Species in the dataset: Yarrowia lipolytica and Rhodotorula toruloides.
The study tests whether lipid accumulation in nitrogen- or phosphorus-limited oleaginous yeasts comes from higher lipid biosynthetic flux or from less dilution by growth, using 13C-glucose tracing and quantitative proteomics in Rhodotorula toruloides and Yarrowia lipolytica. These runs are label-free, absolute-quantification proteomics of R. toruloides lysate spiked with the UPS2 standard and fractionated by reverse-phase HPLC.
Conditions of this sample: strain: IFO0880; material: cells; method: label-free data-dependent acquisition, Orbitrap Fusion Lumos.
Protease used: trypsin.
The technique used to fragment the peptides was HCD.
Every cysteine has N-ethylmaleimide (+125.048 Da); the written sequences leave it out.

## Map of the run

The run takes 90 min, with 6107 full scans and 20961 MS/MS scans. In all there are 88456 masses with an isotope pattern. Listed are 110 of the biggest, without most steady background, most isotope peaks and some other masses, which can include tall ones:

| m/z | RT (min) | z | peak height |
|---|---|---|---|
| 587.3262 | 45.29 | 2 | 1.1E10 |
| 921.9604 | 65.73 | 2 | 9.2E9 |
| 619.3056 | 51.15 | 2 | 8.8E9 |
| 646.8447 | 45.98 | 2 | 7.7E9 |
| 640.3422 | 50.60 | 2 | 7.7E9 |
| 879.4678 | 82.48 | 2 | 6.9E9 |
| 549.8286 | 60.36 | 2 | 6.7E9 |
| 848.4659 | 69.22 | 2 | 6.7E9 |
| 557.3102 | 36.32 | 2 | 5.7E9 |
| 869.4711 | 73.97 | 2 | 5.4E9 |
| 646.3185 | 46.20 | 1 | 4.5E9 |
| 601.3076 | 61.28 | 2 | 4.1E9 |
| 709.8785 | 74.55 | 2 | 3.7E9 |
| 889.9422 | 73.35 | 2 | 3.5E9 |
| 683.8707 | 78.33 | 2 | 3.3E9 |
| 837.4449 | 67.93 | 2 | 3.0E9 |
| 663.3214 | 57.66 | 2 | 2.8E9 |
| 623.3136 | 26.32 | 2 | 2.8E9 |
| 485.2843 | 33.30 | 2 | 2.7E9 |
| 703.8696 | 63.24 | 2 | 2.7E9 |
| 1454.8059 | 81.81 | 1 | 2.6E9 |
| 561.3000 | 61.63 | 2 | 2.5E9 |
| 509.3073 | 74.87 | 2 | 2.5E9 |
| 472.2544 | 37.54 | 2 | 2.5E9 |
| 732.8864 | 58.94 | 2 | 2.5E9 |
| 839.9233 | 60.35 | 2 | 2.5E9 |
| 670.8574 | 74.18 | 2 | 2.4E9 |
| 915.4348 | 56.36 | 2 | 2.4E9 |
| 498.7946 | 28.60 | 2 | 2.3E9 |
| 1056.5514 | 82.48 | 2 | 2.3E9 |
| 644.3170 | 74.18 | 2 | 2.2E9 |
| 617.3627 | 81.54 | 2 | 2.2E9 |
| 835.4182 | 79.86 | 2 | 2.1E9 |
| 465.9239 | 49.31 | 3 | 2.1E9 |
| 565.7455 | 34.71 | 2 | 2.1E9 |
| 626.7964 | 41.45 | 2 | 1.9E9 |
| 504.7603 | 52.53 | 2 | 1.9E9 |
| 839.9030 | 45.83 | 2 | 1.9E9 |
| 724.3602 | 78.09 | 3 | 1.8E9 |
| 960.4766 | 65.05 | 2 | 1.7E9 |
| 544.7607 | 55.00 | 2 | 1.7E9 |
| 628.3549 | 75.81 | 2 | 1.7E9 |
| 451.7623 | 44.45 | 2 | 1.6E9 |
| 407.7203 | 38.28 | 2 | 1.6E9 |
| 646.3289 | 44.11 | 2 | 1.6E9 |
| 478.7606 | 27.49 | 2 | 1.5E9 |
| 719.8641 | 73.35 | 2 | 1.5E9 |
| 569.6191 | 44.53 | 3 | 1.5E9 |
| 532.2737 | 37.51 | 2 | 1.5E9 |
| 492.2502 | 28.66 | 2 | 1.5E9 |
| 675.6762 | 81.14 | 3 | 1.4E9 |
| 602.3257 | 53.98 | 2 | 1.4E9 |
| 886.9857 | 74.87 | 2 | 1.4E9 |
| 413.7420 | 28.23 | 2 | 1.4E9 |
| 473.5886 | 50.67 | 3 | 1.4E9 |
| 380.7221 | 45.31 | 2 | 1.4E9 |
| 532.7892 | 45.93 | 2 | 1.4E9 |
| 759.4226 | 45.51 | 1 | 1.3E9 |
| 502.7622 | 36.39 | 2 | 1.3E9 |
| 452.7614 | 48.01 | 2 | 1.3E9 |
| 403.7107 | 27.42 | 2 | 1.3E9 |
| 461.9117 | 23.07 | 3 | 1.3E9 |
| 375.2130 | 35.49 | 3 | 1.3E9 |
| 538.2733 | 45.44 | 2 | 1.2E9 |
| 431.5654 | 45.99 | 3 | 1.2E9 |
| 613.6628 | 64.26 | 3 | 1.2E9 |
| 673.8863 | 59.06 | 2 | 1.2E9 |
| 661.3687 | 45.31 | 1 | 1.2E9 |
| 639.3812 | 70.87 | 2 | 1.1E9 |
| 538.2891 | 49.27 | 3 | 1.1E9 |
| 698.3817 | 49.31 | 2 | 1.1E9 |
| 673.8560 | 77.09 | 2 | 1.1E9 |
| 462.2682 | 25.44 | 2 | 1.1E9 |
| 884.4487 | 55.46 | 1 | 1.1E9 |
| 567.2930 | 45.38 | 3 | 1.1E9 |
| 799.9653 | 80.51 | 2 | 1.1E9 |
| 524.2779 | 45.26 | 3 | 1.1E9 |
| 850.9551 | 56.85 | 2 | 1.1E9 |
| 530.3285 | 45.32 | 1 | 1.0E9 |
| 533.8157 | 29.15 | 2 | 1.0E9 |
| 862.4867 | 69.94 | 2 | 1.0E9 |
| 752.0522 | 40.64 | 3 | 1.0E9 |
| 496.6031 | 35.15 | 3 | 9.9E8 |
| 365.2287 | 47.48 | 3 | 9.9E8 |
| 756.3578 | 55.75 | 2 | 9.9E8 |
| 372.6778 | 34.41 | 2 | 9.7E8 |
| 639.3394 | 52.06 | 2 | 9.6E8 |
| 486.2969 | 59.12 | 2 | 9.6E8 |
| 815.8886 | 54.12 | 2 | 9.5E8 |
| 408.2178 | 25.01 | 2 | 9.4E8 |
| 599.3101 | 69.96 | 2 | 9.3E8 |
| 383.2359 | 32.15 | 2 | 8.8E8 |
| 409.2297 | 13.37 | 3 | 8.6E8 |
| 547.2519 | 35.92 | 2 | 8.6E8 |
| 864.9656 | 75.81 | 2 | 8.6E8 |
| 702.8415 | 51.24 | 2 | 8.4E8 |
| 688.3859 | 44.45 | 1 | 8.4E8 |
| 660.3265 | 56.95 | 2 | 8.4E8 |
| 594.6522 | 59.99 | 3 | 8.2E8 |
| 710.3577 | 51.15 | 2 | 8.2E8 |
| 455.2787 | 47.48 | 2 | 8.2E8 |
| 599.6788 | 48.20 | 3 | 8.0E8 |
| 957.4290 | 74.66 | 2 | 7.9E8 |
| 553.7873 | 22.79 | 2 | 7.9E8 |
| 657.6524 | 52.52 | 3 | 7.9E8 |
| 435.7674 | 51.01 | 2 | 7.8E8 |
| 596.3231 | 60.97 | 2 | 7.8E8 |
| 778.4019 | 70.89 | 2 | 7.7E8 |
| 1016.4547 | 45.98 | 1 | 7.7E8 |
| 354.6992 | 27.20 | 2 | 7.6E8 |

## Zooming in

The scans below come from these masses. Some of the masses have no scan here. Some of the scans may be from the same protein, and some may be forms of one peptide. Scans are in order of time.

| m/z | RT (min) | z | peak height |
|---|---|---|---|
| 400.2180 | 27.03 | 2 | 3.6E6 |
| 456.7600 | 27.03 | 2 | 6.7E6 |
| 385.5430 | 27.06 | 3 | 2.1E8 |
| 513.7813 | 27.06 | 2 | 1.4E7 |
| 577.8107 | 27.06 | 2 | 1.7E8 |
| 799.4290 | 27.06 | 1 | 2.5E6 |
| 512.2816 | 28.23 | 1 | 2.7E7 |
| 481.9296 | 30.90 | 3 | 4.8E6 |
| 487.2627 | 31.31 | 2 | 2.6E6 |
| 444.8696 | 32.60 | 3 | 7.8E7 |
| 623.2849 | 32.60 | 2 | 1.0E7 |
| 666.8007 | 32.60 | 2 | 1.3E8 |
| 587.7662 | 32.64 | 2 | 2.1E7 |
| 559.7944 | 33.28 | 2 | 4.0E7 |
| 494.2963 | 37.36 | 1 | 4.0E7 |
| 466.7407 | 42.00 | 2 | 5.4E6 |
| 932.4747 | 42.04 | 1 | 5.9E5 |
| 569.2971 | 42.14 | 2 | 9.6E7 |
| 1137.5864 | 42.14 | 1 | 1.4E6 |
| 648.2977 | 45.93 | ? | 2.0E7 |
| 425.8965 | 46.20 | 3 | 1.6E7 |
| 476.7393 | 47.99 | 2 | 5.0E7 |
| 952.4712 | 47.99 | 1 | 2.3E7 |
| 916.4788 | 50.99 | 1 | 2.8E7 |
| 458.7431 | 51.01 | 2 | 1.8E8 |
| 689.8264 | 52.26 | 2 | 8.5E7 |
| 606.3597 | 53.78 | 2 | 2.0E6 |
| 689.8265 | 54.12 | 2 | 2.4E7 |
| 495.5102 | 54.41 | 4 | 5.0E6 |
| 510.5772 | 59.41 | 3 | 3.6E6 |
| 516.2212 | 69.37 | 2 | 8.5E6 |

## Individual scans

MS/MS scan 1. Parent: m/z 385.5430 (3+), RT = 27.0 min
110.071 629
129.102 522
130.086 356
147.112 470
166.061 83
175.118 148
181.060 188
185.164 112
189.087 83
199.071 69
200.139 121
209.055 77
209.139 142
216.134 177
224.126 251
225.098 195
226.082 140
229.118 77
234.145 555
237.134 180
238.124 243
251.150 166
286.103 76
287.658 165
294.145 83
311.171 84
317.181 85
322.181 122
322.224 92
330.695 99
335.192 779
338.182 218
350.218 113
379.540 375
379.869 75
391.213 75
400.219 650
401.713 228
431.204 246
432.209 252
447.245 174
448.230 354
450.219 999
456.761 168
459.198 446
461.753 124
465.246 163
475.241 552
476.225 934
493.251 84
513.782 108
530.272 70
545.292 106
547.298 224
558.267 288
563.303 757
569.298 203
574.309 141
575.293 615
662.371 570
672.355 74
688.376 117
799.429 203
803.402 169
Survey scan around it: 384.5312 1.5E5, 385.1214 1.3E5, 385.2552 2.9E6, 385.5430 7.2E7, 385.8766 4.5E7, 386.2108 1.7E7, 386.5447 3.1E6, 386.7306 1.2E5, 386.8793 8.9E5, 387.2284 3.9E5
Fragment assignments: 110.071 [immonium H], 129.102 [y1-H2O], 130.086 [y1-NH3], 147.112 [y1], 189.087 [internal TS], 209.139 [internal HV-CO], 216.134 [y2-H2O], 225.098 [b2-H2O], 226.082 [b2-NH3], 229.118 [internal ID], 234.145 [y2], 237.134 [internal HV], 238.124 [b4-H2O²⁺], 251.150 [internal IH], 287.658 [b5-H2O²⁺], 317.181 [y3-H2O], 335.192 [y3], 338.182 [b3-H2O], 350.218 [internal IHV], 379.540 [parent-H2O³⁺], 379.869 [parent-NH3³⁺], 391.213 [y7-H2O²⁺], 400.219 [y7²⁺], 401.713 [b7-H2O²⁺], 432.209 [y4-H2O], 450.219 [y4], 456.761 [y8²⁺], 465.246 [internal HVID], 475.241 [b4-H2O], 476.225 [b4-NH3], 493.251 [b4], 513.782 [y9²⁺], 545.292 [y5-H2O], 563.303 [y5], 574.309 [b5-H2O], 575.293 [b5-NH3], 662.371 [y6], 688.376 [b6-NH3], 799.429 [y7], 803.402 [b7-NH3]
Peptide call: QNIHVIDTSK
Probability: 0.99
Protein: 6-phosphogluconolactonase (Rt10032_c27g6834, A0A511KR16)

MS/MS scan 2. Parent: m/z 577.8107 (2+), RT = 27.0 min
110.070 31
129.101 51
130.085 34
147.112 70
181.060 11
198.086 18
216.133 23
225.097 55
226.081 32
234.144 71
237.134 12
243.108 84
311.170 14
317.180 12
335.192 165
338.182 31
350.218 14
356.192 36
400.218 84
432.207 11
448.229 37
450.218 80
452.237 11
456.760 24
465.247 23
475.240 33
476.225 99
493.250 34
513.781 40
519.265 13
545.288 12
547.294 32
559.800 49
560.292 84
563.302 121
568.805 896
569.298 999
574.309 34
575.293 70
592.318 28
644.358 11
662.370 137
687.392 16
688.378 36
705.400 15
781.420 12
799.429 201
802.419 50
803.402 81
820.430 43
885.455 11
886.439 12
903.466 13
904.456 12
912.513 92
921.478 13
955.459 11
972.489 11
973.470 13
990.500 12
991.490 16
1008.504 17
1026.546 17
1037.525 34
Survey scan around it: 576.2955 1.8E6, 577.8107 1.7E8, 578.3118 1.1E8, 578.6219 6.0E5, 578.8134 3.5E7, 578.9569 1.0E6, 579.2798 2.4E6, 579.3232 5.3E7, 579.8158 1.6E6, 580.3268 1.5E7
The same neutral mass as scan 1, in a different charge state and at about the same time. Shared peaks include scan 1's y3, y4, y5, y6, y7, y7²⁺, y8²⁺ and y9²⁺.
Fragment assignments: 110.070 [immonium H], 129.101 [y1-H2O], 130.085 [y1-NH3], 147.112 [y1], 216.133 [y2-H2O], 225.097 [b2-H2O], 226.081 [b2-NH3], 234.144 [y2], 237.134 [internal HV], 243.108 [b2], 317.180 [y3-H2O], 335.192 [y3], 338.182 [b3-H2O], 350.218 [internal IHV], 356.192 [b3], 400.218 [y7²⁺], 432.207 [y4-H2O], 450.218 [y4], 452.237 [b8-H2O²⁺], 456.760 [y8²⁺], 465.247 [internal HVID], 475.240 [b4-H2O], 476.225 [b4-NH3], 493.250 [b4], 513.781 [y9²⁺], 545.288 [y5-H2O], 563.302 [y5], 568.805 [parent-H2O²⁺], 569.298 [parent-NH3²⁺], 574.309 [b5-H2O], 575.293 [b5-NH3], 592.318 [b5], 644.358 [y6-H2O], 662.370 [y6], 687.392 [b6-H2O], 688.378 [b6-NH3], 705.400 [b6], 781.420 [y7-H2O], 799.429 [y7], 802.419 [b7-H2O], 803.402 [b7-NH3], 820.430 [b7], 903.466 [b8-H2O], 904.456 [b8-NH3], 912.513 [y8], 921.478 [b8], 990.500 [b9-H2O], 991.490 [b9-NH3], 1008.504 [b9], 1026.546 [y9]
Peptide call: QNIHVIDTSK
Probability: 0.99
Protein: 6-phosphogluconolactonase (Rt10032_c27g6834, A0A511KR16)

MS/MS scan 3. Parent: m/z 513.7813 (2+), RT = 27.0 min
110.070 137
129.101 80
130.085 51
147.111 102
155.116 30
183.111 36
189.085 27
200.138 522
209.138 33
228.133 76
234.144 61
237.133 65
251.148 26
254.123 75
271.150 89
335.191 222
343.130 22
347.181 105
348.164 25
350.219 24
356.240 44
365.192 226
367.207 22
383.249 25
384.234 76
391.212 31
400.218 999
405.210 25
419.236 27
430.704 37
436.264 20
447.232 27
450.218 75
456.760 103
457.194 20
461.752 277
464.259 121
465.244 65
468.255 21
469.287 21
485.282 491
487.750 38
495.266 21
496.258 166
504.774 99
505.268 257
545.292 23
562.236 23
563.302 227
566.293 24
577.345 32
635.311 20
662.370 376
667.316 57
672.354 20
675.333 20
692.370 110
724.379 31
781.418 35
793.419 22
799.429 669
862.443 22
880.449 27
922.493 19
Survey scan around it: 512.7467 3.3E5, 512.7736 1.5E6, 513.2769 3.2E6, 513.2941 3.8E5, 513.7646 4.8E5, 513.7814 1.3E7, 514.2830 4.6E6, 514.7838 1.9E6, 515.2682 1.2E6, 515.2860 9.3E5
Compared with scan 2, this peptide measures about 128.06 Da lighter. The two peak together, so the shorter may have broken off the longer in the ion source. Recurring here: scan 2's y2, y3, y4, y5, y6, y7, y7²⁺ and y8²⁺. Shifted by that mass: that scan's b3 to 228.133 (b2 here), b4 to 365.192 (b3 here), b5 to 464.259 (b4 here), b6 to 577.345 (b5 here), b7 to 692.370 (b6 here).
Fragment assignments: 110.070 [immonium H], 129.101 [y1-H2O], 130.085 [y1-NH3], 147.111 [y1], 189.085 [internal TS], 200.138 [a2], 209.138 [internal HV-CO], 228.133 [b2], 234.144 [y2], 237.133 [internal HV], 251.148 [internal IH], 335.191 [y3], 347.181 [b3-H2O], 348.164 [b3-NH3], 350.219 [internal IHV], 365.192 [b3], 391.212 [y7-H2O²⁺], 400.218 [y7²⁺], 436.264 [a4], 447.232 [b4-NH3], 450.218 [y4], 456.760 [y8²⁺], 464.259 [b4], 465.244 [internal HVID], 504.774 [parent-H2O²⁺], 505.268 [parent-NH3²⁺], 545.292 [y5-H2O], 563.302 [y5], 577.345 [b5], 662.370 [y6], 692.370 [b6], 781.418 [y7-H2O], 793.419 [b7], 799.429 [y7], 862.443 [b8-H2O], 880.449 [b8]
Peptide call: NIHVIDTSK
Probability: 0.99
Protein: 6-phosphogluconolactonase (Rt10032_c27g6834, A0A511KR16)

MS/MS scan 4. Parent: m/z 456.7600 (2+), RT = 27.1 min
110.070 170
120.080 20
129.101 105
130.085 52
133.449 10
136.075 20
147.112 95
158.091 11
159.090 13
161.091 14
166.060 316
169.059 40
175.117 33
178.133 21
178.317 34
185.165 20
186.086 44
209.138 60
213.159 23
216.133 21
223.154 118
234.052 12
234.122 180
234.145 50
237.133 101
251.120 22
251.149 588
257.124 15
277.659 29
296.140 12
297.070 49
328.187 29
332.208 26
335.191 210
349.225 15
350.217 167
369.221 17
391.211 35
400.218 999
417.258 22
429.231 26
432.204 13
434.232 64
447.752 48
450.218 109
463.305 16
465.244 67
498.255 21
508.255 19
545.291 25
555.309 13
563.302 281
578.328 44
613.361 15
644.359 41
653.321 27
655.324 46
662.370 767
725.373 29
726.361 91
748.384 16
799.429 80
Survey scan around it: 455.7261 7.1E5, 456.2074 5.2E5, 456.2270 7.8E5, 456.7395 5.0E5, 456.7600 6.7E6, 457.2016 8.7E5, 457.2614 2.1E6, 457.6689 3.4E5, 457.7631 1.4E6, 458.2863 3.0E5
Against scan 3, this peptide measures about 114.04 Da lighter. Shared peaks include that scan's y1, y2, y3, y4, y5, y6, y7 and y7²⁺. Moved by the same mass: scan 3's b3 to 251.149 (b2 here), b4 to 350.217 (b3 here), b5 to 463.305 (b4 here), b6 to 578.328 (b5 here).
Fragment assignments: 110.070 [immonium H], 129.101 [y1-H2O], 130.085 [y1-NH3], 147.112 [y1], 185.165 [internal VI-CO], 209.138 [internal HV-CO], 213.159 [internal VI], 216.133 [y2-H2O], 223.154 [a2], 234.145 [y2], 237.133 [internal HV], 251.149 [b2], 328.187 [internal VID], 332.208 [b3-H2O], 335.191 [y3], 350.217 [b3], 391.211 [y7-H2O²⁺], 400.218 [y7²⁺], 429.231 [internal VIDT], 432.204 [y4-H2O], 447.752 [parent-H2O²⁺], 450.218 [y4], 463.305 [b4], 465.244 [internal HVID], 545.291 [y5-H2O], 563.302 [y5], 578.328 [b5], 644.359 [y6-H2O], 662.370 [y6], 799.429 [y7]
Peptide call: IHVIDTSK
Probability: 0.99
Protein: 6-phosphogluconolactonase (Rt10032_c27g6834, A0A511KR16)

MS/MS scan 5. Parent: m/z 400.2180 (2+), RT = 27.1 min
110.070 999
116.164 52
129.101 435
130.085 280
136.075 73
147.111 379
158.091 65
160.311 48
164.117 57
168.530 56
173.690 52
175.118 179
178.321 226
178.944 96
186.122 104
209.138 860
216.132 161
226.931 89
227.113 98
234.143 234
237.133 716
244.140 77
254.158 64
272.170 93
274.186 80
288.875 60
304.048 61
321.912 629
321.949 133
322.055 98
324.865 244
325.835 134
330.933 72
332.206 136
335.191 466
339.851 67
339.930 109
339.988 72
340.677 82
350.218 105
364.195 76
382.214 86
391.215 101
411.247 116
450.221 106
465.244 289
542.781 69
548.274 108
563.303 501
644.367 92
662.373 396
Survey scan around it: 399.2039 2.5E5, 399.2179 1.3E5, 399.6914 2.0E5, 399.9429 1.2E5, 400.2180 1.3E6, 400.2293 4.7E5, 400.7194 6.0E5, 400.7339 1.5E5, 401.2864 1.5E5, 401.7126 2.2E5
Relative to scan 4, the neutral mass is about 113.08 Da lighter. The two peak together, so the shorter may have broken off the longer in the ion source. The peaks in common include that scan's y1, y2, y3, y4, y5 and y6. Moved by the same mass: that scan's b3 to 237.133 (b2 here), b4 to 350.218 (b3 here), b5 to 465.244 (b4 here).
Fragment assignments: 110.070 [immonium H], 129.101 [y1-H2O], 130.085 [y1-NH3], 147.111 [y1], 209.138 [a2], 216.132 [y2-H2O], 234.143 [y2], 237.133 [b2], 332.206 [b3-H2O], 335.191 [y3], 350.218 [b3], 391.215 [parent-H2O²⁺], 450.221 [y4], 465.244 [b4], 548.274 [b5-H2O], 563.303 [y5], 644.367 [y6-H2O], 662.373 [y6]
Peptide call: HVIDTSK
Probability: 0.99
Protein: 6-phosphogluconolactonase (Rt10032_c27g6834, A0A511KR16)

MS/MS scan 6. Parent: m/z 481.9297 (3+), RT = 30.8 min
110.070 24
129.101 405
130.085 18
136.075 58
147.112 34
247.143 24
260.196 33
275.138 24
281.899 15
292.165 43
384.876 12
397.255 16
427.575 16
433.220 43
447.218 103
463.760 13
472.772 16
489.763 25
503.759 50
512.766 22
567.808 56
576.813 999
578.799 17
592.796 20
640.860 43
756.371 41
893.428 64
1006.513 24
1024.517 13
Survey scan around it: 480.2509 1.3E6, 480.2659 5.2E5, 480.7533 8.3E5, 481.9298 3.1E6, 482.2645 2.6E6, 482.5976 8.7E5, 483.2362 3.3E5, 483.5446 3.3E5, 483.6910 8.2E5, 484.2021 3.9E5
Fragment assignments: 110.070 [immonium H], 129.101 [y1-H2O], 130.085 [y1-NH3], 136.075 [immonium Y], 147.112 [y1], 260.196 [y2], 275.138 [b2-NH3], 292.165 [b2], 384.876 [y9³⁺], 397.255 [y3], 427.575 [y10³⁺], 463.760 [y7²⁺], 567.808 [y9-H2O²⁺], 576.813 [y9²⁺], 592.796 [b9²⁺], 640.860 [y10²⁺], 756.371 [internal PERLME]
Peptide call: YKPERLMEHLK
Probability: 0.99
Protein: Clathrin heavy chain (FGENESH: predicted gene_5.177, A0A0K3CHW1)

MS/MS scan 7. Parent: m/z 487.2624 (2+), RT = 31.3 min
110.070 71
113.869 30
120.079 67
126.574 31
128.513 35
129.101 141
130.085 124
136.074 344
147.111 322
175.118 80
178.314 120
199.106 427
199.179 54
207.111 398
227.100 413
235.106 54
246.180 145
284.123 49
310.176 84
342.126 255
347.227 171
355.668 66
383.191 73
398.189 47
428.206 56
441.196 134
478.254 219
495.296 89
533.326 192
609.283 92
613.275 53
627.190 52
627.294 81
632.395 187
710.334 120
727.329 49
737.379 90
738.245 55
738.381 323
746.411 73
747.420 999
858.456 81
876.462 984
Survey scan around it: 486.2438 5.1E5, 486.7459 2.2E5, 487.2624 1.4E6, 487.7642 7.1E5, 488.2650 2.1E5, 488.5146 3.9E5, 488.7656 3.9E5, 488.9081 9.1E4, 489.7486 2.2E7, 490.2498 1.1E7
Fragment assignments: 129.101 [y1-H2O], 130.085 [y1-NH3], 147.111 [y1], 199.106 [a2], 227.100 [b2], 246.180 [y2], 342.126 [b3], 347.227 [y3], 441.196 [b4], 478.254 [parent-H2O²⁺], 533.326 [y5], 609.283 [b6-H2O], 627.294 [b6], 632.395 [y6], 710.334 [b7-H2O], 747.420 [y7], 858.456 [y8-H2O], 876.462 [y8]
Peptide call: PEDVSVTVK
Probability: 0.99
Protein: Clathrin heavy chain (FGENESH: predicted gene_5.177, A0A0K3CHW1)

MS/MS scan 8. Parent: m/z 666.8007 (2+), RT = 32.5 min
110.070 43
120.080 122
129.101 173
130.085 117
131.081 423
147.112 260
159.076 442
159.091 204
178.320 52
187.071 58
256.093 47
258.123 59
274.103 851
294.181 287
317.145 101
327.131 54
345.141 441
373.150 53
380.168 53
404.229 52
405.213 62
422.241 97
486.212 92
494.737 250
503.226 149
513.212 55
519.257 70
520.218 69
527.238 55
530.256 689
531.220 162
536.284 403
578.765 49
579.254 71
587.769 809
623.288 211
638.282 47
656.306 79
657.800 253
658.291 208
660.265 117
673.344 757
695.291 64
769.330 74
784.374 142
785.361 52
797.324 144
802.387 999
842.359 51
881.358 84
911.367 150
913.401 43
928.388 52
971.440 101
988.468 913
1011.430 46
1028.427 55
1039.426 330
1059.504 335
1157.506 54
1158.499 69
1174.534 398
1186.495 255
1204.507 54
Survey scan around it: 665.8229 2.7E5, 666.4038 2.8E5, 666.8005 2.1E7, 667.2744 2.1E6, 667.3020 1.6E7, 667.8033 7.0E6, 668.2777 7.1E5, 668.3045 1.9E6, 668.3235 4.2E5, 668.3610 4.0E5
Fragment assignments: 110.070 [immonium H], 120.080 [immonium F], 129.101 [y1-H2O], 130.085 [y1-NH3], 131.081 [a2], 147.112 [y1], 159.076 [b2], 159.091 [immonium W], 187.071 [internal AD], 256.093 [b3-H2O], 258.123 [internal AW], 274.103 [b3], 294.181 [y2], 317.145 [a4], 327.131 [b4-H2O], 345.141 [b4], 373.150 [internal DAW], 380.168 [internal HNQ], 404.229 [y3-H2O], 405.213 [y3-NH3], 422.241 [y3], 494.737 [y7²⁺], 503.226 [a5], 513.212 [b5-H2O], 519.257 [y4-NH3], 520.218 [b9²⁺], 527.238 [internal HNQF], 530.256 [y8²⁺], 531.220 [b5], 536.284 [y4], 578.765 [y9-H2O²⁺], 579.254 [y9-NH3²⁺], 587.769 [y9²⁺], 623.288 [y10²⁺], 657.800 [parent-H2O²⁺], 658.291 [parent-NH3²⁺], 660.265 [b6], 673.344 [y5], 769.330 [a7], 784.374 [y6-H2O], 785.361 [y6-NH3], 797.324 [b7], 802.387 [y6], 911.367 [b8], 971.440 [y7-NH3], 988.468 [y7], 1011.430 [a9], 1039.426 [b9], 1059.504 [y8], 1157.506 [y9-NH3], 1158.499 [a10], 1174.534 [y9], 1186.495 [b10]
Peptide call: SADAWEHNQFK
Probability: 0.99
Protein: Clathrin heavy chain (FGENESH: predicted gene_5.177, A0A0K3CHW1)

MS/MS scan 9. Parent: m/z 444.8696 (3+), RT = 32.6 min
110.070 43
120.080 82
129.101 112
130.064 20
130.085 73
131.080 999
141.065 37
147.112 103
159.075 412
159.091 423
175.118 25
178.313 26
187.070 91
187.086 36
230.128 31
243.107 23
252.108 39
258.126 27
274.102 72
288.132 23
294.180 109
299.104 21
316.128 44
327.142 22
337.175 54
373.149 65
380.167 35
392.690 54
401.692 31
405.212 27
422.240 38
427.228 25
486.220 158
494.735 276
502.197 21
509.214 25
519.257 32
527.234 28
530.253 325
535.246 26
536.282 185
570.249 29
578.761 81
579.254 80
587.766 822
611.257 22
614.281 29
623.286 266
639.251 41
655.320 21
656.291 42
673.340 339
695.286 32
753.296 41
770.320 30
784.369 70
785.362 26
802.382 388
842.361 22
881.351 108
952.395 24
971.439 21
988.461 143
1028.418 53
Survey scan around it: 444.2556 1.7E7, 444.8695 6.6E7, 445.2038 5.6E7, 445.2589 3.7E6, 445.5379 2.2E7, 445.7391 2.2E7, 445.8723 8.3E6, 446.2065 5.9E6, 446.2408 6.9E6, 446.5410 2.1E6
Same neutral mass as scan 8, in a different charge state and at about the same time. Shared peaks include that scan's y4, y5, y6, y7, y7²⁺, y8²⁺, y9²⁺ and y10²⁺.
Fragment assignments: 110.070 [immonium H], 120.080 [immonium F], 129.101 [y1-H2O], 130.085 [y1-NH3], 131.080 [a2], 141.065 [b2-H2O], 147.112 [y1], 159.075 [b2], 159.091 [immonium W], 187.070 [internal AD], 243.107 [internal NQ], 252.108 [internal HN], 274.102 [b3], 288.132 [internal WE-CO], 294.180 [y2], 316.128 [internal WE], 337.175 [y5²⁺], 373.149 [internal DAW], 380.167 [internal HNQ], 392.690 [y6-H2O²⁺], 401.692 [y6²⁺], 405.212 [y3-NH3], 422.240 [y3], 486.220 [y7-NH3²⁺], 494.735 [y7²⁺], 519.257 [y4-NH3], 527.234 [internal HNQF], 530.253 [y8²⁺], 536.282 [y4], 578.761 [y9-H2O²⁺], 579.254 [y9-NH3²⁺], 587.766 [y9²⁺], 614.281 [y10-H2O²⁺], 623.286 [y10²⁺], 673.340 [y5], 784.369 [y6-H2O], 785.362 [y6-NH3], 802.382 [y6], 971.439 [y7-NH3], 988.461 [y7]
Peptide call: SADAWEHNQFK
Probability: 0.99
Protein: Clathrin heavy chain (FGENESH: predicted gene_5.177, A0A0K3CHW1)

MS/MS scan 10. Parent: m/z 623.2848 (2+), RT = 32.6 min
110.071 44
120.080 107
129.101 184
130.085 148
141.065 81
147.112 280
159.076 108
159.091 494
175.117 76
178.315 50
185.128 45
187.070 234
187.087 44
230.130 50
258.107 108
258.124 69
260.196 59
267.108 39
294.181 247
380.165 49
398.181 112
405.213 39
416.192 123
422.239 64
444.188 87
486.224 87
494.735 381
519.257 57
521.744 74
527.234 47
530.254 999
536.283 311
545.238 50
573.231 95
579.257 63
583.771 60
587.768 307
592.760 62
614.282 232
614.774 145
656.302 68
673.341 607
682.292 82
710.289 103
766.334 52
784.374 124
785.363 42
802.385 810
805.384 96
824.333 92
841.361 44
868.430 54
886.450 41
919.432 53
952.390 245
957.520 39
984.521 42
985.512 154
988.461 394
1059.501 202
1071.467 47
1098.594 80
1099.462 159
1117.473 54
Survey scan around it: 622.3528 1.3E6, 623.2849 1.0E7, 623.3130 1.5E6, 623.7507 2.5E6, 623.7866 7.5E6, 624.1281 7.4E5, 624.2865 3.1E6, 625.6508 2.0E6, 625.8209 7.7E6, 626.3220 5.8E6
Compared with scan 8, the neutral mass is about 87.03 Da lighter. The two peak together, so the shorter may have broken off the longer in the ion source. The peaks in common include scan 8's y4, y5, y6, y7, y7²⁺, y8, y8²⁺ and y9²⁺. Shifted by that mass: scan 8's b3 to 187.070 (b2 here), b4 to 258.107 (b3 here), b5 to 444.188 (b4 here), b6 to 573.231 (b5 here), b7 to 710.289 (b6 here).
Fragment assignments: 110.071 [immonium H], 120.080 [immonium F], 129.101 [y1-H2O], 130.085 [y1-NH3], 147.112 [y1], 159.076 [a2], 159.091 [immonium W], 187.070 [b2], 230.130 [internal AW-CO], 258.107 [b3], 258.124 [internal AW], 267.108 [internal EH], 294.181 [y2], 380.165 [internal HNQ], 405.213 [y3-NH3], 416.192 [a4], 422.239 [y3], 444.188 [b4], 486.224 [y7-NH3²⁺], 494.735 [y7²⁺], 519.257 [y4-NH3], 521.744 [y8-NH3²⁺], 527.234 [internal HNQF], 530.254 [y8²⁺], 536.283 [y4], 545.238 [a5], 573.231 [b5], 579.257 [y9-NH3²⁺], 587.768 [y9²⁺], 614.282 [parent-H2O²⁺], 614.774 [parent-NH3²⁺], 673.341 [y5], 682.292 [a6], 710.289 [b6], 784.374 [y6-H2O], 785.363 [y6-NH3], 802.385 [y6], 824.333 [b7], 952.390 [b8], 988.461 [y7], 1059.501 [y8], 1071.467 [a9], 1099.462 [b9]
Peptide call: ADAWEHNQFK
Probability: 0.99
Protein: Clathrin heavy chain (FGENESH: predicted gene_5.177, A0A0K3CHW1)

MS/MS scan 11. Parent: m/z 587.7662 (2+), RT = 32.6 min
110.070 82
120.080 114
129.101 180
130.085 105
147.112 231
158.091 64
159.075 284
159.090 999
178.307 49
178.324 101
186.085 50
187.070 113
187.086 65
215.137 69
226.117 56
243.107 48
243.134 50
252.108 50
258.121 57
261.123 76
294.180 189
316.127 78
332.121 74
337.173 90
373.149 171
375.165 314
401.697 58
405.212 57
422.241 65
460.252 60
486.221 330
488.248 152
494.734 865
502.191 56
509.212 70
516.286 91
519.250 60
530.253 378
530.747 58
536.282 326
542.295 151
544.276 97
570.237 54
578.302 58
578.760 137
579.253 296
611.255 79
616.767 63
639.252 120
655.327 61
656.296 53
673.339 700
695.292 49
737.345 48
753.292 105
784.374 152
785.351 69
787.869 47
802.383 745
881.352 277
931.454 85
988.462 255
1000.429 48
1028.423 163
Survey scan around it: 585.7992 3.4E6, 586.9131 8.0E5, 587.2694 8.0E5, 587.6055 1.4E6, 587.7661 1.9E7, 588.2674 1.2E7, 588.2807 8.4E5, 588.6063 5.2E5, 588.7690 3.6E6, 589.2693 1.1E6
Compared with scan 10, the neutral mass is about 71.04 Da lighter. The peaks in common include that scan's y2, y3, y4, y5, y6, y7, y7²⁺ and y8²⁺. Shifted by that mass: that scan's b3 to 187.070 (b2 here), b4 to 373.149 (b3 here), b5 to 502.191 (b4 here), b6 to 639.252 (b5 here), b7 to 753.292 (b6 here).
Fragment assignments: 110.070 [immonium H], 120.080 [immonium F], 129.101 [y1-H2O], 130.085 [y1-NH3], 147.112 [y1], 159.075 [a2], 159.090 [immonium W], 187.070 [b2], 243.107 [internal NQ], 252.108 [internal HN], 258.121 [internal AW], 294.180 [y2], 316.127 [internal WE], 337.173 [y5²⁺], 373.149 [b3], 401.697 [y6²⁺], 405.212 [y3-NH3], 422.241 [y3], 486.221 [y7-NH3²⁺], 494.734 [y7²⁺], 502.191 [b4], 509.212 [internal EHNQ], 519.250 [y4-NH3], 530.253 [y8²⁺], 536.282 [y4], 578.760 [parent-H2O²⁺], 579.253 [parent-NH3²⁺], 611.255 [a5], 639.252 [b5], 673.339 [y5], 753.292 [b6], 784.374 [y6-H2O], 785.351 [y6-NH3], 802.383 [y6], 881.352 [b7], 988.462 [y7], 1000.429 [a8], 1028.423 [b8]
Peptide call: DAWEHNQFK
Probability: 0.99
Protein: Clathrin heavy chain (FGENESH: predicted gene_5.177, A0A0K3CHW1)

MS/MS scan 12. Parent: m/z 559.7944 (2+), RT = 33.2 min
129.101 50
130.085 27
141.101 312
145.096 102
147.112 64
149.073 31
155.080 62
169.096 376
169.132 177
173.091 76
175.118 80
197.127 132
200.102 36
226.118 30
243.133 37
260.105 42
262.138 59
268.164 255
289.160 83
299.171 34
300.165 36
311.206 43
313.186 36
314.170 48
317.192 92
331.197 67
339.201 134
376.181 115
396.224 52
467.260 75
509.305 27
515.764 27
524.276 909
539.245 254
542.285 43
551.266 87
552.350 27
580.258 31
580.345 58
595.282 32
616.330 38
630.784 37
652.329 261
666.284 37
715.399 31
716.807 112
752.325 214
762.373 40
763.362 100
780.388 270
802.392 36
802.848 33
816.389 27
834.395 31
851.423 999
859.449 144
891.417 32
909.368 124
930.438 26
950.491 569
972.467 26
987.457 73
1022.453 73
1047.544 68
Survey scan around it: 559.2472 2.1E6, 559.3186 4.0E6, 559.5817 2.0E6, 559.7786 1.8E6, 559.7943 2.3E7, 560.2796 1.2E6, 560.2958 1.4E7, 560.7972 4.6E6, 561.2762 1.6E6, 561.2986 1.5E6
Fragment assignments: 129.101 [y1-H2O], 130.085 [y1-NH3], 141.101 [a2], 147.112 [y1], 169.096 [b2], 169.132 [internal PV-CO], 197.127 [internal PV], 200.102 [internal AQ], 262.138 [y2], 268.164 [b3], 299.171 [internal VAQ], 311.206 [a4], 313.186 [internal AQI], 339.201 [b4], 376.181 [y3], 396.224 [internal PVAQ], 467.260 [b5], 509.305 [internal PVAQI], 515.764 [y9-NH3²⁺], 524.276 [y9²⁺], 539.245 [y4], 552.350 [a6], 580.345 [b6], 652.329 [y5], 762.373 [y6-H2O], 763.362 [y6-NH3], 780.388 [y6], 834.395 [y7-NH3], 851.423 [y7], 950.491 [y8], 972.467 [b9], 1047.544 [y9]
Peptide call: APVAQIYNDK
Probability: 0.99
Protein: Phosphodiesterase (FGENESH: predicted gene_18.17, A0A0K3CSJ4)

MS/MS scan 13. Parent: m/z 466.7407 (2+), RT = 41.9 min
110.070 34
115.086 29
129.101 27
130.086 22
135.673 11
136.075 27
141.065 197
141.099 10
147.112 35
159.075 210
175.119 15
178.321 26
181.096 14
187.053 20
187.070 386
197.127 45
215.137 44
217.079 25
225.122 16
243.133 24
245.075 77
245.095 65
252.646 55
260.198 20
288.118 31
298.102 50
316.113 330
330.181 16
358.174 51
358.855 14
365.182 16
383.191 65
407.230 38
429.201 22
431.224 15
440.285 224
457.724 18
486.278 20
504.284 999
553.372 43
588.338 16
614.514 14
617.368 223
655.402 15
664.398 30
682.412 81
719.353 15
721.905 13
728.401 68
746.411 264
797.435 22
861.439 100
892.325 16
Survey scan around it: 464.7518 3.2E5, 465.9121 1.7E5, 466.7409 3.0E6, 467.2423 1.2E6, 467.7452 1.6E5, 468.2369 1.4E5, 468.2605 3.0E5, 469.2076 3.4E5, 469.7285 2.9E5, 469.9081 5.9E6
Fragment assignments: 129.101 [y1-H2O], 130.086 [y1-NH3], 147.112 [y1], 159.075 [a2], 187.070 [b2], 215.137 [internal EL-CO], 225.122 [internal EL-H2O], 243.133 [internal EL], 245.075 [internal DE], 245.095 [internal PM[Oxidation]], 252.646 [y4²⁺], 260.198 [y2], 288.118 [a3], 298.102 [b3-H2O], 316.113 [b3], 407.230 [y3], 429.201 [b4], 431.224 [y7²⁺], 440.285 [y4-CH4SO], 504.284 [y4], 553.372 [y5-CH4SO], 617.368 [y5], 682.412 [y6-CH4SO], 728.401 [y6-H2O], 746.411 [y6], 797.435 [y7-CH4SO], 861.439 [y7]
Peptide call: ADELPM[Oxidation]IK
Probability: 0.99
Protein: Clathrin heavy chain (FGENESH: predicted gene_5.177, A0A0K3CHW1)

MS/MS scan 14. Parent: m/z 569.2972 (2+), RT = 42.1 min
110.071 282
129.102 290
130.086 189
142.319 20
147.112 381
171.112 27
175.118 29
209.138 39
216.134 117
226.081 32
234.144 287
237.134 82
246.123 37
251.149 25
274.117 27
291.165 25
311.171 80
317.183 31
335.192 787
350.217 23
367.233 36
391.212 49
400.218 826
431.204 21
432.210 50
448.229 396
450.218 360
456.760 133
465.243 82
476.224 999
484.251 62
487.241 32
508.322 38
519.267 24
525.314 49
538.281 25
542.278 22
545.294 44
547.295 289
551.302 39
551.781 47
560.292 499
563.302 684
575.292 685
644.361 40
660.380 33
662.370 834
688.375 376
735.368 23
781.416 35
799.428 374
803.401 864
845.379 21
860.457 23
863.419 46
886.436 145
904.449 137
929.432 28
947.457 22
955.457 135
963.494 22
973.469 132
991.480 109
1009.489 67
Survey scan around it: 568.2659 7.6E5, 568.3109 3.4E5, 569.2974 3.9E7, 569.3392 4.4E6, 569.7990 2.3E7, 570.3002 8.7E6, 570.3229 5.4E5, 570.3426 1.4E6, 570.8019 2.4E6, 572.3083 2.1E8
Against scan 2, the neutral mass is about 17.03 Da lighter. The peaks in common include scan 2's y2, y3, y4, y5, y6, y7, y7²⁺ and y8²⁺. Moved by the same mass: that scan's b2 to 226.081, b4 to 476.224, b5 to 575.292, b6 to 688.375, b7 to 803.401.
Fragment assignments: 110.071 [immonium H], 129.102 [y1-H2O], 130.086 [y1-NH3], 147.112 [y1], 209.138 [internal HV-CO], 216.134 [y2-H2O], 226.081 [b2], 234.144 [y2], 237.134 [internal HV], 251.149 [internal IH], 311.171 [a3], 317.183 [y3-H2O], 335.192 [y3], 350.217 [internal IHV], 391.212 [y7-H2O²⁺], 400.218 [y7²⁺], 432.210 [y4-H2O], 448.229 [a4], 450.218 [y4], 456.760 [y8²⁺], 465.243 [internal HVID], 476.224 [b4], 487.241 [b9-H2O²⁺], 545.294 [y5-H2O], 547.295 [a5], 560.292 [parent-H2O²⁺], 563.302 [y5], 575.292 [b5], 644.361 [y6-H2O], 660.380 [a6], 662.370 [y6], 688.375 [b6], 781.416 [y7-H2O], 799.428 [y7], 803.401 [b7], 886.436 [b8-H2O], 904.449 [b8], 973.469 [b9-H2O], 991.480 [b9]
Peptide call: [Gln->pyro-Glu]-QNIHVIDTSK
Probability: 0.99
Protein: 6-phosphogluconolactonase (Rt10032_c27g6834, A0A511KR16)

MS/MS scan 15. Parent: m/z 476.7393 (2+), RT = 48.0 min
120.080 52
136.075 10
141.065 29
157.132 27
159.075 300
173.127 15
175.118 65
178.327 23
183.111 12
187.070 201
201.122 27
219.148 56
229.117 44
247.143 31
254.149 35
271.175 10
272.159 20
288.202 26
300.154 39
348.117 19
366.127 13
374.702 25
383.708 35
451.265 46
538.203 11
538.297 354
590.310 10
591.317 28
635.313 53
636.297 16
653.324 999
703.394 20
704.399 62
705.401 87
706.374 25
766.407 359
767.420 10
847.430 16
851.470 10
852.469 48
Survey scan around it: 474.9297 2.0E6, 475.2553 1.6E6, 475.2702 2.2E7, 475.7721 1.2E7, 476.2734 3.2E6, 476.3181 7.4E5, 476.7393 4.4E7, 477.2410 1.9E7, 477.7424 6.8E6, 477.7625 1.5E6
Fragment assignments: 136.075 [immonium Y], 159.075 [a2], 175.118 [y1], 187.070 [b2], 201.122 [internal ID-CO], 229.117 [internal ID], 271.175 [y2-NH3], 272.159 [a3], 288.202 [y2], 300.154 [b3], 348.117 [internal DSY-H2O], 366.127 [internal DSY], 374.702 [y6-H2O²⁺], 383.708 [y6²⁺], 451.265 [y3], 538.297 [y4], 635.313 [y5-H2O], 636.297 [y5-NH3], 653.324 [y5], 766.407 [y6]
Peptide call: DAIDSYIR
Probability: 0.99
Protein: Clathrin heavy chain (FGENESH: predicted gene_5.177, A0A0K3CHW1)

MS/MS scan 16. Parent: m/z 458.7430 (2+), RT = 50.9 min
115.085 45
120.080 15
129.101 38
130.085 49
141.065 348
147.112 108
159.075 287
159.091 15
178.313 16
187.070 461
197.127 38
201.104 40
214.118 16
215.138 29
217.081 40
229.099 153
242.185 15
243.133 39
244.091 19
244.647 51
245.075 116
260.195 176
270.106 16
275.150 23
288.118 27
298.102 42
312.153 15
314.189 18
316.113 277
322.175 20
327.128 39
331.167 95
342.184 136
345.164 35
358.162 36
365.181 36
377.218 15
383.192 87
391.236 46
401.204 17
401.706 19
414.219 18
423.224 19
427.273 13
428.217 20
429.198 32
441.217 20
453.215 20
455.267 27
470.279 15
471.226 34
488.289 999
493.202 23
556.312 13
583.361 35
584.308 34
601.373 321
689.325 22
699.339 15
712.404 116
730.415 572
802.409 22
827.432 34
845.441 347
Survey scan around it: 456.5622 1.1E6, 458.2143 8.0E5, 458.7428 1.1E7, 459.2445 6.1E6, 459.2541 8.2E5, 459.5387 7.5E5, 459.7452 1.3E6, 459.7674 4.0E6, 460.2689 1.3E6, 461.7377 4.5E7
Against scan 13, the neutral mass is about 16.00 Da lighter. The peaks in common include that scan's b2, b3, b4, y1 and y2. Moved by the same mass, divided by the ion's charge: scan 13's y3 to 391.236, y4 to 488.289, y4²⁺ to 244.647, y5 to 601.373, y6 to 730.415.
Fragment assignments: 129.101 [y1-H2O], 130.085 [y1-NH3], 147.112 [y1], 159.075 [a2], 187.070 [b2], 201.104 [internal PM-CO], 215.138 [internal EL-CO], 217.081 [internal DE-CO], 229.099 [internal PM], 242.185 [y2-H2O], 243.133 [internal EL], 244.647 [y4²⁺], 245.075 [internal DE], 260.195 [y2], 288.118 [a3], 298.102 [b3-H2O], 316.113 [b3], 342.184 [internal LPM], 358.162 [internal DEL], 391.236 [y3], 401.204 [a4], 414.219 [y7-H2O²⁺], 423.224 [y7²⁺], 429.198 [b4], 455.267 [internal LPMI], 470.279 [y4-H2O], 471.226 [internal ELPM], 488.289 [y4], 601.373 [y5], 712.404 [y6-H2O], 730.415 [y6], 827.432 [y7-H2O], 845.441 [y7]
Peptide call: ADELPMIK
Probability: 0.99
Protein: Clathrin heavy chain (FGENESH: predicted gene_5.177, A0A0K3CHW1)

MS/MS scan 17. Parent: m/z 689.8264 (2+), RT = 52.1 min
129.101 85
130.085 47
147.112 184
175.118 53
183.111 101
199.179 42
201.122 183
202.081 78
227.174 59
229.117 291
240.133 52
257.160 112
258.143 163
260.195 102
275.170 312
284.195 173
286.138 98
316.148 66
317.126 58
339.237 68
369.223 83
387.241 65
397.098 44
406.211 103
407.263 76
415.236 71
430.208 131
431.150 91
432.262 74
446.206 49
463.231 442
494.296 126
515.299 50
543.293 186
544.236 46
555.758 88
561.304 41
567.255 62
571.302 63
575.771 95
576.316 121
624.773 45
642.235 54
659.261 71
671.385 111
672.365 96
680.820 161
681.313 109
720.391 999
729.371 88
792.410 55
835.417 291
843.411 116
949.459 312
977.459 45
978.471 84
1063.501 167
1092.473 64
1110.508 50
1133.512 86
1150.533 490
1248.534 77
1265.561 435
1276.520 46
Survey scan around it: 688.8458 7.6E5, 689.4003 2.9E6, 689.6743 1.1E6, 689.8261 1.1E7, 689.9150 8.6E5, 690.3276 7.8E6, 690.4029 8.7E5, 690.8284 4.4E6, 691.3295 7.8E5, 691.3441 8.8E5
Fragment assignments: 129.101 [y1-H2O], 130.085 [y1-NH3], 147.112 [y1], 201.122 [a2], 202.081 [internal SN], 229.117 [b2], 260.195 [y2], 316.148 [b3], 407.263 [y3], 431.150 [internal DSNN], 494.296 [y4], 544.236 [b5], 567.255 [y10-NH3²⁺], 575.771 [y10²⁺], 624.773 [y11-NH3²⁺], 642.235 [b6-NH3], 659.261 [b6], 680.820 [parent-H2O²⁺], 681.313 [parent-NH3²⁺], 720.391 [y6], 835.417 [y7], 949.459 [y8], 1063.501 [y9], 1133.512 [y10-NH3], 1150.533 [y10], 1248.534 [y11-NH3], 1265.561 [y11]
Peptide call: IDSNNDPESFLK
Probability: 0.99
Protein: Clathrin heavy chain (FGENESH: predicted gene_5.177, A0A0K3CHW1)

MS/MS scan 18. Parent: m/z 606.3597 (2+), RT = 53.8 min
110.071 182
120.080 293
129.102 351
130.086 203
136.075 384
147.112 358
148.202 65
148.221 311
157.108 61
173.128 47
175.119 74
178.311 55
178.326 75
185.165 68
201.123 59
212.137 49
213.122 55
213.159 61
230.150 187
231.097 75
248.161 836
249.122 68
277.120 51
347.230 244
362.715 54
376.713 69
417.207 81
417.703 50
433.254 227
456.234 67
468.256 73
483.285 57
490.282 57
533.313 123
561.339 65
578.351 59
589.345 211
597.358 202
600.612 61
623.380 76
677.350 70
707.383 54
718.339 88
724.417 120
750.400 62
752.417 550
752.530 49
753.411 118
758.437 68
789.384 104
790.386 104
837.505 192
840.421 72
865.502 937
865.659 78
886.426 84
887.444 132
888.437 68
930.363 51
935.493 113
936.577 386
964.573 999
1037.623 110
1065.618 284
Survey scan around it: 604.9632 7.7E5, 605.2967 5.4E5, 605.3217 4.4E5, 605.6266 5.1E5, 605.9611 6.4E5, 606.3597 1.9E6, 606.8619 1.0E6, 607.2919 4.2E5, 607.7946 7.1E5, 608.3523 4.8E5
Fragment assignments: 129.102 [y1-H2O], 130.086 [y1-NH3], 136.075 [immonium Y], 147.112 [y1], 173.128 [internal VT-CO], 185.165 [internal IV-CO], 201.123 [internal VT], 213.159 [internal IV], 230.150 [y2-H2O], 248.161 [y2], 347.230 [y3], 376.713 [b6²⁺], 433.254 [b7²⁺], 490.282 [b4], 533.313 [b9²⁺], 589.345 [b5], 597.358 [parent-H2O²⁺], 623.380 [y5], 724.417 [a6], 752.417 [b6], 837.505 [a7], 865.502 [b7], 936.577 [a8], 964.573 [b8], 1037.623 [y9-H2O], 1065.618 [b9]
Peptide call: RYGIVYLVTK
Probability: 0.99
Protein: Clathrin heavy chain (FGENESH: predicted gene_5.177, A0A0K3CHW1)

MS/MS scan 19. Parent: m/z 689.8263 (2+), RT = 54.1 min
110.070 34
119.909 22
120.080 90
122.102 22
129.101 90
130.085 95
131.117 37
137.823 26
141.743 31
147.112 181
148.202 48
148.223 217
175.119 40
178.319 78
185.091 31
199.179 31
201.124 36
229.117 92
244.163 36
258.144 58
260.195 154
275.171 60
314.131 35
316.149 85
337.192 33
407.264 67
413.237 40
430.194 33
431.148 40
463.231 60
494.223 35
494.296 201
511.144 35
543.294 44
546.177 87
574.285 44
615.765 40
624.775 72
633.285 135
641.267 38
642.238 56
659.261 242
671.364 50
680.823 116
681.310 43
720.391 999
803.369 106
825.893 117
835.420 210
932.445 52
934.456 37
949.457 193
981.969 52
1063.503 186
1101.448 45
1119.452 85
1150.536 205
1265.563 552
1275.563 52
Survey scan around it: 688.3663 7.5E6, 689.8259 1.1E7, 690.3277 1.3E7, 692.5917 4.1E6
The same precursor as scan 17, but 2 min later. The peaks in common include scan 17's y3, y4, y6, y7, y8, y9, y10 and y11.
Fragment assignments: 120.080 [immonium F], 129.101 [y1-H2O], 130.085 [y1-NH3], 147.112 [y1], 201.124 [a2], 229.117 [b2], 260.195 [y2], 314.131 [internal PES], 316.149 [b3], 407.264 [y3], 430.194 [b4], 431.148 [internal DSNN], 494.296 [y4], 574.285 [internal PESFL], 624.775 [y11-NH3²⁺], 633.285 [y11²⁺], 642.238 [b6-NH3], 659.261 [b6], 680.823 [parent-H2O²⁺], 681.310 [parent-NH3²⁺], 720.391 [y6], 835.420 [y7], 932.445 [y8-NH3], 949.457 [y8], 1063.503 [y9], 1101.448 [b10-H2O], 1119.452 [b10], 1150.536 [y10], 1265.563 [y11]
Peptide call: IDSNNDPESFLK
Probability: 0.99
Protein: Clathrin heavy chain (FGENESH: predicted gene_5.177, A0A0K3CHW1)

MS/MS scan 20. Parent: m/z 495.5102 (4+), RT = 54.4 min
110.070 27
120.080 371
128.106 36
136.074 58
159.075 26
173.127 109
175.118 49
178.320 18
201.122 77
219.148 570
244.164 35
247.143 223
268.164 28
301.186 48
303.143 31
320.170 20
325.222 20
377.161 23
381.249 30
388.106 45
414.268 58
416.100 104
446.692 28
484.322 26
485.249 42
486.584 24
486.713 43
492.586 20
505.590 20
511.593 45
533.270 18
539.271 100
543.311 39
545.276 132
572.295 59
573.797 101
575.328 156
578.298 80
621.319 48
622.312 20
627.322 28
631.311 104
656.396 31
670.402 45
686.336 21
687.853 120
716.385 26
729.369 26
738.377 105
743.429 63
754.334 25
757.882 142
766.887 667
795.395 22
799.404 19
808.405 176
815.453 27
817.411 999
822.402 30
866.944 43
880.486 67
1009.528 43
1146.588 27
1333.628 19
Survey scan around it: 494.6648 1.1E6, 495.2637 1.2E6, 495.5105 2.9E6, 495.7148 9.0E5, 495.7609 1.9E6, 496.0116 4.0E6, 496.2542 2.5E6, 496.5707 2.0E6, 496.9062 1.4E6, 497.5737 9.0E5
Fragment assignments: 110.070 [immonium H], 120.080 [immonium F], 159.075 [internal TG], 173.127 [internal VT-CO], 201.122 [internal VT], 219.148 [a2], 244.164 [y2], 247.143 [b2], 268.164 [internal LGP], 301.186 [y3], 414.268 [y4], 492.586 [y13³⁺], 511.593 [y14³⁺], 543.311 [y5], 545.276 [y15³⁺], 573.797 [y10²⁺], 578.298 [y16³⁺], 627.322 [y17³⁺], 631.311 [y11²⁺], 656.396 [y6], 687.853 [y12²⁺], 729.369 [y13-H2O²⁺], 738.377 [y13²⁺], 743.429 [y7], 757.882 [y14-H2O²⁺], 766.887 [y14²⁺], 808.405 [y15-H2O²⁺], 817.411 [y15²⁺], 866.944 [y16²⁺], 880.486 [y8], 1009.528 [y9], 1146.588 [y10]
Peptide call: VFVTGTLDHEHSIELGPK
Probability: 0.99
Protein: SURF1-like protein (RHTO0S_08e04104g, A0A061B708)

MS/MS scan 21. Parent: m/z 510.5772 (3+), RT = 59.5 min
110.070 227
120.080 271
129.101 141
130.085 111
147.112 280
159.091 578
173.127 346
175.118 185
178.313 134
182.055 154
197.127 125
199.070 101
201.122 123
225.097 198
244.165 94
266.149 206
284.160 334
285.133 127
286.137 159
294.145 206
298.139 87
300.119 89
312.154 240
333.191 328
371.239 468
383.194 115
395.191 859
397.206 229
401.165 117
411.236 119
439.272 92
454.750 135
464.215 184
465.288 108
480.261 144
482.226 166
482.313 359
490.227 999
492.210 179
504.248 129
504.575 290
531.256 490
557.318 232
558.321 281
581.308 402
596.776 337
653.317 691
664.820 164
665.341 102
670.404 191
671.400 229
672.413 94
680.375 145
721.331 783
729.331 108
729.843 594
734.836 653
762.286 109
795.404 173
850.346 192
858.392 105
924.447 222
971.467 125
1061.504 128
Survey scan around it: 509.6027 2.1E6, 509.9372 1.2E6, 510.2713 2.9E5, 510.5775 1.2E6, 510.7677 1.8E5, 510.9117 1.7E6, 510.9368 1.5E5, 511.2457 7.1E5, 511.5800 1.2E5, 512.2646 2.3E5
Fragment assignments: 110.070 [immonium H], 120.080 [immonium F], 129.101 [y1-H2O], 130.085 [y1-NH3], 147.112 [y1], 159.091 [immonium W], 173.127 [internal VT-CO], 201.122 [internal VT], 225.097 [b2], 333.191 [y2], 480.261 [y3], 504.575 [parent-H2O³⁺], 531.256 [y8²⁺], 581.308 [y4], 596.776 [y9²⁺], 653.317 [y10²⁺], 680.375 [y5], 721.331 [y11-NH3²⁺], 729.843 [y11²⁺], 795.404 [y6], 850.346 [b7], 924.447 [y7], 1061.504 [y8]
Peptide call: AH[Oxidation]LMHEDVTFWK
Probability: 0.60
Other candidates: AHLM[Oxidation]HEDVTFWK (0.40)
Protein: Clathrin heavy chain (FGENESH: predicted gene_5.177, A0A0K3CHW1)

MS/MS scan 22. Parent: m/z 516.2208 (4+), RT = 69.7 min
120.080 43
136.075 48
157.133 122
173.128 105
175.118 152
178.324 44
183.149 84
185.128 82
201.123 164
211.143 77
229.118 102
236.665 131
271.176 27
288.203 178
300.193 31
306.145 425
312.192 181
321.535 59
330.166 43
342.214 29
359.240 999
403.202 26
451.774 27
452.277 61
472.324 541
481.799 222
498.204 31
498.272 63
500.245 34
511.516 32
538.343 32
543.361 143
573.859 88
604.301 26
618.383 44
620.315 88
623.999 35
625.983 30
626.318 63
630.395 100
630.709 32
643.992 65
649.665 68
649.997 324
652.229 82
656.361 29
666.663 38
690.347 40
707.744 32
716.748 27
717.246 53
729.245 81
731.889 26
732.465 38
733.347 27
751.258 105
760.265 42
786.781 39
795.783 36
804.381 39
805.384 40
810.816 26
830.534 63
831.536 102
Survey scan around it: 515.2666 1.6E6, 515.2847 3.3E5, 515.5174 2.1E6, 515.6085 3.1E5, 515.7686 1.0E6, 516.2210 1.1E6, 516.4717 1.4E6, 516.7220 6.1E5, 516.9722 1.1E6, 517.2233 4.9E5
Fragment assignments: none
Peptide call: no peptide assigned

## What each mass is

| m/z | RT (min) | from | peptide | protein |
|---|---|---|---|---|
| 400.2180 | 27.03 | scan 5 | HVIDTSK | 6-phosphogluconolactonase (A0A511KR16) |
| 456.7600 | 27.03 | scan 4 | IHVIDTSK | 6-phosphogluconolactonase (A0A511KR16) |
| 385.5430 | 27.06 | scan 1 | QNIHVIDTSK | 6-phosphogluconolactonase (A0A511KR16) |
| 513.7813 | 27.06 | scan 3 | NIHVIDTSK | 6-phosphogluconolactonase (A0A511KR16) |
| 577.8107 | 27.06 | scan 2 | QNIHVIDTSK | 6-phosphogluconolactonase (A0A511KR16) |
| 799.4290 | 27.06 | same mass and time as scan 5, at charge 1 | HVIDTSK | 6-phosphogluconolactonase (A0A511KR16) |
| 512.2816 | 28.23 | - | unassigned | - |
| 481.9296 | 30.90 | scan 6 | YKPERLMEHLK | Clathrin heavy chain (A0A0K3CHW1) |
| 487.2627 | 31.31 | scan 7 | PEDVSVTVK | Clathrin heavy chain (A0A0K3CHW1) |
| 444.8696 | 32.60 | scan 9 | SADAWEHNQFK | Clathrin heavy chain (A0A0K3CHW1) |
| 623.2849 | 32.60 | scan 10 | ADAWEHNQFK | Clathrin heavy chain (A0A0K3CHW1) |
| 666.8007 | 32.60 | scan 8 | SADAWEHNQFK | Clathrin heavy chain (A0A0K3CHW1) |
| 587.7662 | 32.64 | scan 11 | DAWEHNQFK | Clathrin heavy chain (A0A0K3CHW1) |
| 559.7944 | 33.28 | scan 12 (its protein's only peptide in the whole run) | APVAQIYNDK | Phosphodiesterase (A0A0K3CSJ4) (rests on one peptide) |
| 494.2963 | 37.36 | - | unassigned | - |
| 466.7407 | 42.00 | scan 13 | ADELPM[Oxidation]IK | Clathrin heavy chain (A0A0K3CHW1) |
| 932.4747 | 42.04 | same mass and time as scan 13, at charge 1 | ADELPM[Oxidation]IK | Clathrin heavy chain (A0A0K3CHW1) |
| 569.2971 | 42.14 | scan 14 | [Gln->pyro-Glu]-QNIHVIDTSK | 6-phosphogluconolactonase (A0A511KR16) |
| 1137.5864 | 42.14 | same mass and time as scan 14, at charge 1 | [Gln->pyro-Glu]-QNIHVIDTSK | 6-phosphogluconolactonase (A0A511KR16) |
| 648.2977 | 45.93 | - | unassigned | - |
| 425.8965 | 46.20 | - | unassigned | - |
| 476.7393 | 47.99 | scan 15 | DAIDSYIR | Clathrin heavy chain (A0A0K3CHW1) |
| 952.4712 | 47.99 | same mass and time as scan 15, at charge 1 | DAIDSYIR | Clathrin heavy chain (A0A0K3CHW1) |
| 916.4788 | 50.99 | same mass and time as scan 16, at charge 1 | ADELPMIK | Clathrin heavy chain (A0A0K3CHW1) |
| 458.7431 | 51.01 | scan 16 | ADELPMIK | Clathrin heavy chain (A0A0K3CHW1) |
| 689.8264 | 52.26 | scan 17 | IDSNNDPESFLK | Clathrin heavy chain (A0A0K3CHW1) |
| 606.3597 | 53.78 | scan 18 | RYGIVYLVTK | Clathrin heavy chain (A0A0K3CHW1) |
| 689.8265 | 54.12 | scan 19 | IDSNNDPESFLK | Clathrin heavy chain (A0A0K3CHW1) |
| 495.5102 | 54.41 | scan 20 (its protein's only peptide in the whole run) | VFVTGTLDHEHSIELGPK | SURF1-like protein (A0A061B708) (rests on one peptide) |
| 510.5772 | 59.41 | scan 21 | AH[Oxidation]LMHEDVTFWK (site uncertain) | Clathrin heavy chain (A0A0K3CHW1) |
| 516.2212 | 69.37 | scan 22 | unassigned | - |

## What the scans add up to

- Scans 1, 2, 3, 4, 5 and 14: 4 peptides of 6-phosphogluconolactonase (Rt10032_c27g6834, A0A511KR16). These scans cover residues 111-120 of its 269 residues.
- Scans 6, 7, 8, 9, 10, 11, 13, 15, 16, 17, 18, 19 and 21: 10 peptides of Clathrin heavy chain (FGENESH: predicted gene_5.177, A0A0K3CHW1). These scans cover residues 100-111, 281-290, 897-908, 998-1006, 1136-1143, 1340-1350, 1395-1405 and 1455-1462 of its 1662 residues.